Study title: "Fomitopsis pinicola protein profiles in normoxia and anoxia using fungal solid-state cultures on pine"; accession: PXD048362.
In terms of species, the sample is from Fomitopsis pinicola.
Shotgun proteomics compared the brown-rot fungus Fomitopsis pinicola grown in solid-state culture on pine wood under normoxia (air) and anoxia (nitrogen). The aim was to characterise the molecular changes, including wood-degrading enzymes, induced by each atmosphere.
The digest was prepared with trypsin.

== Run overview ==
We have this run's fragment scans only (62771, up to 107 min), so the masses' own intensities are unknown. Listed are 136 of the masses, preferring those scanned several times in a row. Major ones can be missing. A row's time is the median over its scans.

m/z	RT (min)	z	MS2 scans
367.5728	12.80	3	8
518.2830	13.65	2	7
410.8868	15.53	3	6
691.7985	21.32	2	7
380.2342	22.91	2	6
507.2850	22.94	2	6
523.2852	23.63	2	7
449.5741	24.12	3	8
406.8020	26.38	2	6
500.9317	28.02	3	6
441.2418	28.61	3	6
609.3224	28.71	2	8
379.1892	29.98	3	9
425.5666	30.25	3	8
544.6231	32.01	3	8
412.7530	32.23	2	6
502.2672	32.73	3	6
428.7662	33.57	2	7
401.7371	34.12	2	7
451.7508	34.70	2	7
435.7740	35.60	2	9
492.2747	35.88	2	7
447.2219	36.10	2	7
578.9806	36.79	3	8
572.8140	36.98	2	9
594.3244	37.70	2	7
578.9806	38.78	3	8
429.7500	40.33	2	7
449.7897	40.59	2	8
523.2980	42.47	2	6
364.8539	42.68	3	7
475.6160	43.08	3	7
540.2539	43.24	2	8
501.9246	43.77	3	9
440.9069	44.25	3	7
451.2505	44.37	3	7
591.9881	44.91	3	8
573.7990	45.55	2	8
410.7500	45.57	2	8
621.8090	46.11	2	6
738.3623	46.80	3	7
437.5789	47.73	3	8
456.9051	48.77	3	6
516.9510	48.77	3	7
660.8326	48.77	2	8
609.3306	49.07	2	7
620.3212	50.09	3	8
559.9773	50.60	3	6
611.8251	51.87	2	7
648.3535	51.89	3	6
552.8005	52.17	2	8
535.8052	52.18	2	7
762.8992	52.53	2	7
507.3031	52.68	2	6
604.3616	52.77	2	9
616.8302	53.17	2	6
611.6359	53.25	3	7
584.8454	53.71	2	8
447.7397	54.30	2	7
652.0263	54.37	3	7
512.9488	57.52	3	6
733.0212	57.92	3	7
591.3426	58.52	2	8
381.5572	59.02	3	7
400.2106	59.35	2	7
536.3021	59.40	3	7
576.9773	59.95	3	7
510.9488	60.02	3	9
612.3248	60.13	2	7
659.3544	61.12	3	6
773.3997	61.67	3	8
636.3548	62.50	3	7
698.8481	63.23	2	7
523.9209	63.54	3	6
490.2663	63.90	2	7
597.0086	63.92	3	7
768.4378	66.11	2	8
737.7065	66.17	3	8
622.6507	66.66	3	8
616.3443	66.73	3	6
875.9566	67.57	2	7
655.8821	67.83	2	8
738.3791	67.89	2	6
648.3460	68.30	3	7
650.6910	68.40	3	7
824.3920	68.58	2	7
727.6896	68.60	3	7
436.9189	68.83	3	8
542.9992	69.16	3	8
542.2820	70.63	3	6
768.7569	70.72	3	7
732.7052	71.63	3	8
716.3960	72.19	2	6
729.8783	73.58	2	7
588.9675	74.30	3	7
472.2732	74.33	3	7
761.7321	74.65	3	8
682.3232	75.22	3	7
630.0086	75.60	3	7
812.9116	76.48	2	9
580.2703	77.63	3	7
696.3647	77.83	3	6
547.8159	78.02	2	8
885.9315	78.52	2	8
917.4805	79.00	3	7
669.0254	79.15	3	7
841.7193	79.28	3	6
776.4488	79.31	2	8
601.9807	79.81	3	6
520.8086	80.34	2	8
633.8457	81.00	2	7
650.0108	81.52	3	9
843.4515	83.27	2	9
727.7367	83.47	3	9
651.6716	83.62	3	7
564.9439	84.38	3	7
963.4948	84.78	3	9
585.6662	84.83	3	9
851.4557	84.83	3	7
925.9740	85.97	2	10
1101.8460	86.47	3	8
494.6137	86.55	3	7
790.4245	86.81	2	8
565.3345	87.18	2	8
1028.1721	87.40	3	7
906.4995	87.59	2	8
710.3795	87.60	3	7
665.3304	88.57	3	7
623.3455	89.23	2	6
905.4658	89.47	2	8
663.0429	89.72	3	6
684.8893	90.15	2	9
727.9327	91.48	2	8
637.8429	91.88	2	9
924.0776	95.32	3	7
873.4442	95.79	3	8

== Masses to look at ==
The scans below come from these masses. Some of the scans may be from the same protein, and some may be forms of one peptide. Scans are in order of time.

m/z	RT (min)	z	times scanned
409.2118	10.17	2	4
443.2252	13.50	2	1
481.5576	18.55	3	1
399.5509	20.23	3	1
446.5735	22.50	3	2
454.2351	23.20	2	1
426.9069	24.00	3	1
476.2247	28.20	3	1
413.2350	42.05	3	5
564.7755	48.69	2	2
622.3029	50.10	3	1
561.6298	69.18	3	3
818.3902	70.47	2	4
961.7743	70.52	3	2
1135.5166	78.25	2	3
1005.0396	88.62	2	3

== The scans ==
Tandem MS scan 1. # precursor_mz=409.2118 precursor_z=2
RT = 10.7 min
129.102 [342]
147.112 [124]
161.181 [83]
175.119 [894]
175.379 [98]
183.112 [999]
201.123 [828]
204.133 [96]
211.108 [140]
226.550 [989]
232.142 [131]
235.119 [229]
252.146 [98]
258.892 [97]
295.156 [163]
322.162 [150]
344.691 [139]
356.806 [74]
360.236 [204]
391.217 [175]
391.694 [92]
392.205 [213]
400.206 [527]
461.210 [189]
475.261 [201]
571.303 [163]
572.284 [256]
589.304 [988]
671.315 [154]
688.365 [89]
Putative peptide: EVNDRGK
Certainty: secure, 99%
Source protein: Intradiol ring-cleavage dioxygenases domain-containing protein (FOMPIDRAFT_1123737, S8FNJ1, Fomitopsis schrenkii)
Labelled peaks: 129.10 y1-H2O+; 147.11 y1+; 201.12 a2+; 204.13 y2+; 211.11 b2-H2O+; 295.16 y5++; 344.69 y6++; 360.24 y3+; 400.21 p-H2O++; 475.26 y4+; 571.30 y5-H2O+; 572.28 y5-NH3+; 589.30 y5+; 671.32 b6+; 688.37 y6+

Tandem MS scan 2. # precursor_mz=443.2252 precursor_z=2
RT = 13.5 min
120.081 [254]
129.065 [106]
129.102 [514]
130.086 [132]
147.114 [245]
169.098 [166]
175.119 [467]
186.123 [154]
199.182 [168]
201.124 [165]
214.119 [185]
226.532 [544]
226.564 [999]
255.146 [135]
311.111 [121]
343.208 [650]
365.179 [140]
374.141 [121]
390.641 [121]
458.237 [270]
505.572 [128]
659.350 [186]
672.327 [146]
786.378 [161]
Putative peptide: VNDVDPAR
Certainty: secure, 98%
Source protein: MI domain-containing protein (FOMPIDRAFT_1148765, S8E5C5, Fomitopsis schrenkii)
Labelled peaks: 175.12 y1+; 186.12 a2+; 214.12 b2+; 343.21 y3+; 458.24 y4+; 672.33 y6+; 786.38 y7+

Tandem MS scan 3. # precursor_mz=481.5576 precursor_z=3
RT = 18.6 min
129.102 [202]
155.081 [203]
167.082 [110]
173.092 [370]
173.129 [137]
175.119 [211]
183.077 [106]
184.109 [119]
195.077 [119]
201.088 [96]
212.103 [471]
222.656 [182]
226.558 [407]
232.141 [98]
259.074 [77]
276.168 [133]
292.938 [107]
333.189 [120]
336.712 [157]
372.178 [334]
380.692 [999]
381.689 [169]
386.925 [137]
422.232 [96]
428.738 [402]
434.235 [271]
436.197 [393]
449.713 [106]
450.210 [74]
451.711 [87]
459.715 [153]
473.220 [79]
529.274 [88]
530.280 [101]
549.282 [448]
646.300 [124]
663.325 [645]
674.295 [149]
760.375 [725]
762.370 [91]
Putative peptide: EM[Oxidation]GFKDGEVTTGR
Certainty: probable, 90%
Source protein: Intradiol ring-cleavage dioxygenases domain-containing protein (FOMPIDRAFT_1123737, S8FNJ1, Fomitopsis schrenkii)
Labelled peaks: 175.12 y1+; 232.14 y2+; 259.07 b2-H2O+; 333.19 y3+; 434.24 y4+
Further peaks fit a co-eluting peptide: EAPNLC[Carbamidomethyl]TR (2+), giving 201.09 b2+; 276.17 y2+; 436.20 y3+; 549.28 y4+; 663.33 y5+; 760.38 y6+

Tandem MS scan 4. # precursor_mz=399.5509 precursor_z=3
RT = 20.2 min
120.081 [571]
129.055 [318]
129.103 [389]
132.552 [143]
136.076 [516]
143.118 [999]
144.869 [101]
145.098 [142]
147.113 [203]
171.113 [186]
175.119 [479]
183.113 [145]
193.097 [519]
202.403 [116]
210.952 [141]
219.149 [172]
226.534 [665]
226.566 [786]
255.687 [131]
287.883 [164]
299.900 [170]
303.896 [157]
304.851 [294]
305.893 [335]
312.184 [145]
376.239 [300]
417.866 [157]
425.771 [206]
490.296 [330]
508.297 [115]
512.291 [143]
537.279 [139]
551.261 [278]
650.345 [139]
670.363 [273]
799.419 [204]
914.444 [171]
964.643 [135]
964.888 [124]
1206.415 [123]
Putative peptide: AVLNEGTISHR
Certainty: probable, 85%
Source protein: MI domain-containing protein (FOMPIDRAFT_1148765, S8E5C5, Fomitopsis schrenkii)
Labelled peaks: 143.12 a2+; 171.11 b2+; 175.12 y1+; 312.18 y2+; 512.29 y4+; 670.36 y6+; 799.42 y7+

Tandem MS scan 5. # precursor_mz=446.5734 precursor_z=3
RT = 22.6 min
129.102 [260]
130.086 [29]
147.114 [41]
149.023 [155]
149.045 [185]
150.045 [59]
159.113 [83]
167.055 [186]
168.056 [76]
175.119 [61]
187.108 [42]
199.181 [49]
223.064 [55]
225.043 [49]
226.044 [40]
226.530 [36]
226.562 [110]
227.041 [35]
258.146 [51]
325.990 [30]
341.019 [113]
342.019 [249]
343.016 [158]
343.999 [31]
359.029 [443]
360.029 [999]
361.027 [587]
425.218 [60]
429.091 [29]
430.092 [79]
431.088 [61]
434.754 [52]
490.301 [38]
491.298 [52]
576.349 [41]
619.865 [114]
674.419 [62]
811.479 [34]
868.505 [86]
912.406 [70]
Putative peptide: ILAKDDGTVSYR
Certainty: probable, 90%
Source protein: Intradiol ring-cleavage dioxygenases domain-containing protein (FOMPIDRAFT_1123737, S8FNJ1, Fomitopsis schrenkii)
Labelled peaks: 175.12 y1+; 199.18 a2+; 425.22 y3+; 912.41 y8+
Further peaks fit a co-eluting peptide: VSGLIGHAISAGKK (3+), giving 147.11 y1+; 187.11 b2+; 490.30 y5+; 674.42 y7+; 811.48 y8+; 868.51 y9+

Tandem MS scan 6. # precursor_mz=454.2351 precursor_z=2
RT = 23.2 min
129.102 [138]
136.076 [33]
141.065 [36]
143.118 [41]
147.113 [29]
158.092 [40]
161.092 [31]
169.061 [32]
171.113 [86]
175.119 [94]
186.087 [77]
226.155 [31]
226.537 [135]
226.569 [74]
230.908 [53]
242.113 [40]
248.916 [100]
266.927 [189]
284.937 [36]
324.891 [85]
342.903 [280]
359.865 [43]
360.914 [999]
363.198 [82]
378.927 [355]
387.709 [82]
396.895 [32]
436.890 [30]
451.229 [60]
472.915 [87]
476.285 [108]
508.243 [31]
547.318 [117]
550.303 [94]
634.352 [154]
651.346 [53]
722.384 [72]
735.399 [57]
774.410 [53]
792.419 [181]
Putative peptide: ANATVFER
Certainty: probable, 90%
Source protein: MI domain-containing protein (FOMPIDRAFT_1148765, S8E5C5, Fomitopsis schrenkii)
Labelled peaks: 158.09 a2+; 169.06 b2-NH3+; 175.12 y1+; 186.09 b2+; 451.23 y3+; 550.30 y4+; 651.35 y5+; 722.38 y6+
Further peaks fit a co-eluting peptide: LGTSALTSR (2+), giving 171.11 b2+; 363.20 y3+; 476.29 y4+; 547.32 y5+; 634.35 y6+; 735.40 y7+; 792.42 y8+

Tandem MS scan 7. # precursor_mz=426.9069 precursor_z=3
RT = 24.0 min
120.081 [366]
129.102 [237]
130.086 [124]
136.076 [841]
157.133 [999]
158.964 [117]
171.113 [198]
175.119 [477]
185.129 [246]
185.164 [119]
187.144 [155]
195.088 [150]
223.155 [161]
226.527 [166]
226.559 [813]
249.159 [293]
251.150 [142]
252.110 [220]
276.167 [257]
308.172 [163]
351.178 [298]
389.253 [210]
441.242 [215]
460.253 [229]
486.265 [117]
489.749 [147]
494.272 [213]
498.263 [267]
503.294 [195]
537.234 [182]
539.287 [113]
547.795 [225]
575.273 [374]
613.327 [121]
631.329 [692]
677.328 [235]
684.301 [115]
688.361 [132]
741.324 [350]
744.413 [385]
Putative peptide: ALVNHLHTFAR
Certainty: secure, 99%
Source protein: Intradiol ring-cleavage dioxygenases domain-containing protein (FOMPIDRAFT_1123737, S8FNJ1, Fomitopsis schrenkii)
Labelled peaks: 120.08 immonium F; 157.13 a2+; 175.12 y1+; 185.13 b2+; 223.16 int. HL-CO; 251.15 int. HL; 252.11 int. NH; 351.18 int. VNH; 441.24 y7++; 489.75 y8-NH3++; 494.27 y4+; 498.26 y8++; 539.29 y9-NH3++; 547.80 y9++; 613.33 y5-H2O+; 631.33 y5+; 744.41 y6+

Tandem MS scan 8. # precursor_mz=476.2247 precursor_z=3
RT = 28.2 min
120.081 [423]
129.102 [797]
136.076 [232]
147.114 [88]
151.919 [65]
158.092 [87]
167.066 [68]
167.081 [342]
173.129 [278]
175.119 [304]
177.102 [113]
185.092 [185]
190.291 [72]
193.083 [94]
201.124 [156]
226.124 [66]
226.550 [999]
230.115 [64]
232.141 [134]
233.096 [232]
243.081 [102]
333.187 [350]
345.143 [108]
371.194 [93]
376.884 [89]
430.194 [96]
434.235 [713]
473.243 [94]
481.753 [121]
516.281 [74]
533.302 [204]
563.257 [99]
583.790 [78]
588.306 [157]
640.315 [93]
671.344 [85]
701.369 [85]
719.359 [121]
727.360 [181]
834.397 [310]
Relative to scan 3, this peptide measures about 16.00 Da lighter. Shared peaks include scan 3's y1+, y2+, y3+ and y4+.
Putative peptide: EMGFKDGEVTTGR
Certainty: secure, 99%
Source protein: Intradiol ring-cleavage dioxygenases domain-containing protein (FOMPIDRAFT_1123737, S8FNJ1, Fomitopsis schrenkii)
Labelled peaks: 120.08 immonium F; 158.09 y1-NH3+; 173.13 int. VT-CO; 175.12 y1+; 201.12 int. VT; 232.14 y2+; 233.10 a2+; 243.08 b2-H2O+; 333.19 y3+; 430.19 int. KDGE; 434.24 y4+; 473.24 y9-NH3++; 481.75 y9++; 516.28 y5-NH3+; 533.30 y5+; 583.79 y11++; 640.32 y12-H2O++; 701.37 y7-H2O+; 719.36 y7+; 834.40 y8+

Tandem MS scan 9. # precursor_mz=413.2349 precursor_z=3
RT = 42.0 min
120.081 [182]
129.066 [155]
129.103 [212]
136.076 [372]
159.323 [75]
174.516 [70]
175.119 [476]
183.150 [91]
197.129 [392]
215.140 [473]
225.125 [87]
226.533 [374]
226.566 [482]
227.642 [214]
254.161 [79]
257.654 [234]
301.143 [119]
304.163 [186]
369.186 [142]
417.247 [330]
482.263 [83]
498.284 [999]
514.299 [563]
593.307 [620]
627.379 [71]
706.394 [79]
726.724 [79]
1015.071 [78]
Putative peptide: EIPRDLPLER
Certainty: secure, 99%
Source protein: Intradiol ring-cleavage dioxygenases domain-containing protein (FOMPIDRAFT_1123737, S8FNJ1, Fomitopsis schrenkii)
Labelled peaks: 175.12 y1+; 215.14 a2+; 225.13 b2-H2O+; 254.16 int. PR; 257.65 y4++; 304.16 y2+; 369.19 int. PRD; 417.25 y3+; 498.28 y8++; 514.30 y4+; 593.31 b5-H2O+; 627.38 y5+; 706.39 b6-H2O+

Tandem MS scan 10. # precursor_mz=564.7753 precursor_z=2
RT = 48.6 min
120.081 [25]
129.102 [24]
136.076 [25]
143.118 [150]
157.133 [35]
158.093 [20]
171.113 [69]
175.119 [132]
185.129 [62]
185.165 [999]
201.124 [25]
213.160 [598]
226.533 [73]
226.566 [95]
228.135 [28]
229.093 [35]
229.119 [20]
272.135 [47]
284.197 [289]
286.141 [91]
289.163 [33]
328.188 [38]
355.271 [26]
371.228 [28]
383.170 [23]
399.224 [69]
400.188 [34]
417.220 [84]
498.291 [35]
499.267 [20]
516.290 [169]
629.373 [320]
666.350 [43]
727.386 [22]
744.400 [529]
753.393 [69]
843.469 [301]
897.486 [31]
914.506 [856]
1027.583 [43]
Putative peptide: GGNFSSFSGLR
Certainty: probable, 90%
Source protein: Uncharacterized protein (FOMPIDRAFT_1028088, S8FSX3, Fomitopsis schrenkii)
Labelled peaks: 120.08 immonium F; 158.09 y1-NH3+; 175.12 y1+; 229.09 b3+; 666.35 y6+; 753.39 y7+
Further peaks fit a co-eluting peptide: VIAVDIVQNR (2+), giving 213.16 b2+; 284.20 b3+; 289.16 y2+; 417.22 y3+; 498.29 b5+; 516.29 y4+; 629.37 y5+; 744.40 y6+; 843.47 y7+; 914.51 y8+; 1027.58 y9+

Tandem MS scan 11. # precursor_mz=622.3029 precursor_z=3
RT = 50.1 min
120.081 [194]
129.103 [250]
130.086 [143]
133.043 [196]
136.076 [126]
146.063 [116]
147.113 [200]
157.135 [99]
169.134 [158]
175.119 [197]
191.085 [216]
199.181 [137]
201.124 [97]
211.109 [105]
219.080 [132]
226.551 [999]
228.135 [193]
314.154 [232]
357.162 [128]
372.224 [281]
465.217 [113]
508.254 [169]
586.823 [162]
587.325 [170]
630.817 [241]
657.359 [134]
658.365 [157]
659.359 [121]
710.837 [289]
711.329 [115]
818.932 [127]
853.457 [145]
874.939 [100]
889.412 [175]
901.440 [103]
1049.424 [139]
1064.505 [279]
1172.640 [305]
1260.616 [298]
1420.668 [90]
Putative peptide: MSLIC[Carbamidomethyl]PVYEERDPQK
Certainty: secure, 99%
Source protein: Intradiol ring-cleavage dioxygenases domain-containing protein (FOMPIDRAFT_1123737, S8FNJ1, Fomitopsis schrenkii)
Labelled peaks: 129.10 y1-H2O+; 130.09 y1-NH3+; 133.04 immonium C(cam); 136.08 immonium Y; 147.11 y1+; 191.09 a2+; 219.08 b2+; 314.15 b3-H2O+; 357.16 int. C[Carbamidomethyl]PV; 372.22 y3+; 630.82 y10++; 710.84 y11++; 901.44 y7+; 1064.51 y8+; 1260.62 y10+; 1420.67 y11+

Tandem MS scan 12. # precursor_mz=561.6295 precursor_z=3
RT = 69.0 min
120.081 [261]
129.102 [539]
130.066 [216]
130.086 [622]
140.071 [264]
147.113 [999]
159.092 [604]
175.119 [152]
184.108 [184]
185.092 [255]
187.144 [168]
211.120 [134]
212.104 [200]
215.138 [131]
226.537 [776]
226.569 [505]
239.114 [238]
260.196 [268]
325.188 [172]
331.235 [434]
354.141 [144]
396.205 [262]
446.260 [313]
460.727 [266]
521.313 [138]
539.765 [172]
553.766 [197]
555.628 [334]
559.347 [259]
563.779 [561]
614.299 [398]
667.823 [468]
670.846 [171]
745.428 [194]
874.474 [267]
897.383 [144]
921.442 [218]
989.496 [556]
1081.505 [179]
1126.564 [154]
Putative peptide: QTLLTHDEWLDAIK
Certainty: secure, 99%
Source protein: Intradiol ring-cleavage dioxygenases domain-containing protein (FOMPIDRAFT_1123737, S8FNJ1, Fomitopsis schrenkii)
Labelled peaks: 129.10 y1-H2O+; 130.09 y1-NH3+; 147.11 y1+; 159.09 immonium W; 187.14 int. TL-CO; 211.12 int. TH-CO; 212.10 b2-H2O+; 215.14 int. TL; 239.11 int. TH; 260.20 y2+; 325.19 b3-H2O+; 331.24 y3+; 354.14 int. THD; 396.21 b7-H2O++; 446.26 y4+; 460.73 b8-H2O++; 553.77 b9-H2O++; 555.63 p-H2O+++; 559.35 y5+; 563.78 y9++; 614.30 y10++; 667.82 b11-H2O++; 670.85 y11++; 745.43 y6+; 874.47 y7+; 921.44 b8-NH3+; 989.50 y8+; 1126.56 y9+

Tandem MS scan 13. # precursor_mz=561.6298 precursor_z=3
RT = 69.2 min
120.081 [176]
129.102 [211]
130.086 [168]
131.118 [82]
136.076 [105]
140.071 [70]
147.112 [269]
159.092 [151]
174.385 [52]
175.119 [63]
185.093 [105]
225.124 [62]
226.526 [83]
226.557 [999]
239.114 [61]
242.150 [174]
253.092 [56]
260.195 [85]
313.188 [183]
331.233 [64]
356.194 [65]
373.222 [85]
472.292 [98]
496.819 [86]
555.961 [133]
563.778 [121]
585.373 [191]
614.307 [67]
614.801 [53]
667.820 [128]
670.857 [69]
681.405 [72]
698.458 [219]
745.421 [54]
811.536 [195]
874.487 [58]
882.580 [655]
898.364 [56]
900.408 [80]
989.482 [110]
Same precursor as scan 12 and at about the same time. The peaks in common include that scan's y1+, y2+, y3+, y6+, y8+, y9++, y10++ and y11++.
Putative peptide: QTLLTHDEWLDAIK
Certainty: probable, 95%
Could also be: QLTLTHDEWLDAIK - outside chance, 5%
The order of two neighbouring residues is in doubt.
Source protein: Intradiol ring-cleavage dioxygenases domain-containing protein (FOMPIDRAFT_1123737, S8FNJ1, Fomitopsis schrenkii)
Labelled peaks (first sequence): 129.10 y1-H2O+; 130.09 y1-NH3+; 147.11 y1+; 159.09 immonium W; 260.20 y2+; 331.23 y3+; 373.22 y6++; 555.96 p-NH3+++; 563.78 y9++; 614.31 y10++; 667.82 b11-H2O++; 670.86 y11++; 745.42 y6+; 989.48 y8+

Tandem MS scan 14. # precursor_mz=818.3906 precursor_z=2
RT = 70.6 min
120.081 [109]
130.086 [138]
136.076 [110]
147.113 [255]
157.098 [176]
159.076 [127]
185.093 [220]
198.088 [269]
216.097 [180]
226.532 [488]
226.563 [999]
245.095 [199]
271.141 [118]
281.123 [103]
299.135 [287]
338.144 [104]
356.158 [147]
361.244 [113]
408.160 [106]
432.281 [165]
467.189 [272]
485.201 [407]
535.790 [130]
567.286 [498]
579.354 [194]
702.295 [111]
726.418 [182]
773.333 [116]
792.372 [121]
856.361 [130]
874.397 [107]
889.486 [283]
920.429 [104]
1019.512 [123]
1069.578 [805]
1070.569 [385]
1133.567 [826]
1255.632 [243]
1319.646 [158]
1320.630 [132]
Putative peptide: GGTTGEPM[Oxidation]YFFATIK
Certainty: secure, 99%
Source protein: Intradiol ring-cleavage dioxygenases domain-containing protein (FOMPIDRAFT_1123737, S8FNJ1, Fomitopsis schrenkii)
Labelled peaks: 120.08 immonium F; 130.09 y1-NH3+; 136.08 immonium Y; 147.11 y1+; 159.08 int. GT; 198.09 b3-H2O+; 216.10 b3+; 245.10 int. PM[Oxidation]; 299.14 b4-H2O+; 356.16 b5-H2O+; 361.24 y3+; 408.16 int. PM[Oxidation]Y; 432.28 y4+; 485.20 b6-H2O+; 567.29 y9++; 579.35 y5+; 702.30 int. PM[Oxidation]YFF; 726.42 y6+; 773.33 int. PM[Oxidation]YFFA; 889.49 y7+; 1133.57 y9+; 1255.63 y11-CH4SO+; 1319.65 y11+

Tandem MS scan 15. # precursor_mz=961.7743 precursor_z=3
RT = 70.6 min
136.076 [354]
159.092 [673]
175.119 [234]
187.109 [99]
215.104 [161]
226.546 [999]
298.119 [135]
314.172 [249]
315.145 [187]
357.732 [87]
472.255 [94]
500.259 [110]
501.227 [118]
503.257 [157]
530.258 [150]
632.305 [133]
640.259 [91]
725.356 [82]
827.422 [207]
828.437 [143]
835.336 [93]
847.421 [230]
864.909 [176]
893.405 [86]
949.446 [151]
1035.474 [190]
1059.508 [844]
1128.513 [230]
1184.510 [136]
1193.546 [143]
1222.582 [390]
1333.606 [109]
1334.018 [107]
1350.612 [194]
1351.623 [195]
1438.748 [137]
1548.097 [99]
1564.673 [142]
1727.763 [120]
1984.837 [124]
Putative peptide: VDVWQADGDGIYDVQYPDSKEVNDR
Certainty: secure, 99%
Source protein: Intradiol ring-cleavage dioxygenases domain-containing protein (FOMPIDRAFT_1123737, S8FNJ1, Fomitopsis schrenkii)
Labelled peaks: 136.08 immonium Y; 159.09 immonium W; 175.12 y1+; 187.11 a2+; 215.10 b2+; 314.17 b3+; 315.15 int. WQ; 472.26 a4+; 500.26 b4+; 503.26 y4+; 530.26 y9++; 632.31 y5+; 725.36 y12++; 847.42 y7+; 949.45 y16++; 1035.47 y18++; 1059.51 y9+; 1128.51 y20++; 1222.58 y10+; 1333.61 y11-NH3+; 1350.61 y11+; 1351.62 y11+ isotope; 1727.76 y14+

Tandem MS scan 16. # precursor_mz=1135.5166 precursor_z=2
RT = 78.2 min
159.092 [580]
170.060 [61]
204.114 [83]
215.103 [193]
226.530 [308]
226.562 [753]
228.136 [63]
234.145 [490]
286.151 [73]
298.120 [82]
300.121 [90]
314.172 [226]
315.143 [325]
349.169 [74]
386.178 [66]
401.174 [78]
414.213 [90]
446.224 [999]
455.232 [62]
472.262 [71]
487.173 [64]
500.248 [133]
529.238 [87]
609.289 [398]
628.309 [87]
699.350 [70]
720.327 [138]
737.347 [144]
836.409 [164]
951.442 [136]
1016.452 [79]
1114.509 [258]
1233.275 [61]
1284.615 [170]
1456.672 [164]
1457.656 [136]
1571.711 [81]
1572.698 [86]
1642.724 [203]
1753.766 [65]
Relative to scan 15, the neutral mass is about 613.28 Da lighter. Recurring here: scan 15's b2+, b3+ and b4+. Moved by the same mass: that scan's y7+ to 234.15 (y2+ here), y9+ to 446.22 (y4+ here), y10+ to 609.29 (y5+ here), y11+ to 737.35 (y6+ here).
Putative peptide: VDVWQADGDGIYDVQYPDSK
Certainty: secure, 99%
Source protein: Intradiol ring-cleavage dioxygenases domain-containing protein (FOMPIDRAFT_1123737, S8FNJ1, Fomitopsis schrenkii)
Labelled peaks: 159.09 immonium W; 215.10 b2+; 228.14 int. VQ; 234.15 y2+; 300.12 int. PDS; 314.17 b3+; 315.14 int. WQ; 349.17 y3+; 414.21 int. VWQ; 446.22 y4+; 500.25 b4+; 529.24 int. DVWQ; 609.29 y5+; 628.31 b5+; 699.35 b6+; 720.33 y6-NH3+; 737.35 y6+; 836.41 y7+; 951.44 y8+; 1114.51 y9+; 1284.62 y11+; 1456.67 y13+; 1642.72 y15+; 1753.77 y16-NH3+

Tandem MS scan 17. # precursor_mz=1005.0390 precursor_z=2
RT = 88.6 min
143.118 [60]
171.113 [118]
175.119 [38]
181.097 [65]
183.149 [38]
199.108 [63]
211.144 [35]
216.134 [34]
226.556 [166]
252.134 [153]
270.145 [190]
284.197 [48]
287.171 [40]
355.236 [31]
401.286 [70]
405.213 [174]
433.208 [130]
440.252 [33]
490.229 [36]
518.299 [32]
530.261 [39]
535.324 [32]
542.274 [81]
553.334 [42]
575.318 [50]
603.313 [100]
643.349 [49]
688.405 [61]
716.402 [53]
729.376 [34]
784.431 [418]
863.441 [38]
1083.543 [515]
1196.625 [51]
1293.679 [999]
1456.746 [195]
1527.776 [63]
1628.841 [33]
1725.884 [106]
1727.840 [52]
Putative peptide: GILPTAYPIPSDGPGGDLLR
Certainty: secure, 99%
Source protein: Intradiol ring-cleavage dioxygenases domain-containing protein (FOMPIDRAFT_1123737, S8FNJ1, Fomitopsis schrenkii)
Labelled peaks: 143.12 a2+; 171.11 b2+; 175.12 y1+; 181.10 int. PT-H2O; 183.15 int. LP-CO; 199.11 int. PT; 211.14 int. LP; 252.13 int. PTA-H2O; 270.15 int. PTA; 284.20 b3+; 401.29 y3+; 433.21 int. PTAY; 530.26 int. PTAYP; 535.32 b6-H2O+; 542.27 y11++; 553.33 b6+; 643.35 int. PTAYPI; 688.41 a7+; 716.40 b7+; 784.43 y8+; 863.44 y17++; 1083.54 y11+; 1196.63 y12+; 1293.68 y13+; 1456.75 y14+; 1527.78 y15+; 1628.84 y16+; 1725.88 y17+

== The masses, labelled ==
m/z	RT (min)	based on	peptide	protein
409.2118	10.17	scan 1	EVNDRGK	Intradiol ring-cleavage dioxygenases domain-containing protein (S8FNJ1)
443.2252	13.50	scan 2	VNDVDPAR	MI domain-containing protein (S8E5C5)
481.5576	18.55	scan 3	EM[Oxidation]GFKDGEVTTGR	Intradiol ring-cleavage dioxygenases domain-containing protein (S8FNJ1)
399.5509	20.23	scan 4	AVLNEGTISHR	MI domain-containing protein (S8E5C5)
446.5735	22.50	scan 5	ILAKDDGTVSYR	Intradiol ring-cleavage dioxygenases domain-containing protein (S8FNJ1)
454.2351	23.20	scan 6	ANATVFER	MI domain-containing protein (S8E5C5)
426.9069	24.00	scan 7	ALVNHLHTFAR	Intradiol ring-cleavage dioxygenases domain-containing protein (S8FNJ1)
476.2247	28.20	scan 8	EMGFKDGEVTTGR	Intradiol ring-cleavage dioxygenases domain-containing protein (S8FNJ1)
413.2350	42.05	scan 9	EIPRDLPLER	Intradiol ring-cleavage dioxygenases domain-containing protein (S8FNJ1)
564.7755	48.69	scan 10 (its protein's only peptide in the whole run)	GGNFSSFSGLR	Uncharacterized protein (S8FSX3) (rests on one peptide)
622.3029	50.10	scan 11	MSLIC[Carbamidomethyl]PVYEERDPQK	Intradiol ring-cleavage dioxygenases domain-containing protein (S8FNJ1)
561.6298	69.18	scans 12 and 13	QTLLTHDEWLDAIK	Intradiol ring-cleavage dioxygenases domain-containing protein (S8FNJ1)
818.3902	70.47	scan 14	GGTTGEPM[Oxidation]YFFATIK	Intradiol ring-cleavage dioxygenases domain-containing protein (S8FNJ1)
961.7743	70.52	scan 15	VDVWQADGDGIYDVQYPDSKEVNDR	Intradiol ring-cleavage dioxygenases domain-containing protein (S8FNJ1)
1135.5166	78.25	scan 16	VDVWQADGDGIYDVQYPDSK	Intradiol ring-cleavage dioxygenases domain-containing protein (S8FNJ1)
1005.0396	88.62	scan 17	GILPTAYPIPSDGPGGDLLR	Intradiol ring-cleavage dioxygenases domain-containing protein (S8FNJ1)

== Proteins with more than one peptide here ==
- Scans 1, 3, 5, 7, 8, 9, 11, 12, 13, 14, 15, 16 and 17: 11 peptides of Intradiol ring-cleavage dioxygenases domain-containing protein (FOMPIDRAFT_1123737, S8FNJ1, Fomitopsis schrenkii). These scans cover residues 24-33, 66-90, 156-170, 182-240, 286-300 and 303-315 of its 345 residues.
- Scans 2, 4 and 6: 3 peptides of MI domain-containing protein (FOMPIDRAFT_1148765, S8E5C5, Fomitopsis schrenkii). These scans cover residues 54-61, 293-300 and 303-313 of its 819 residues.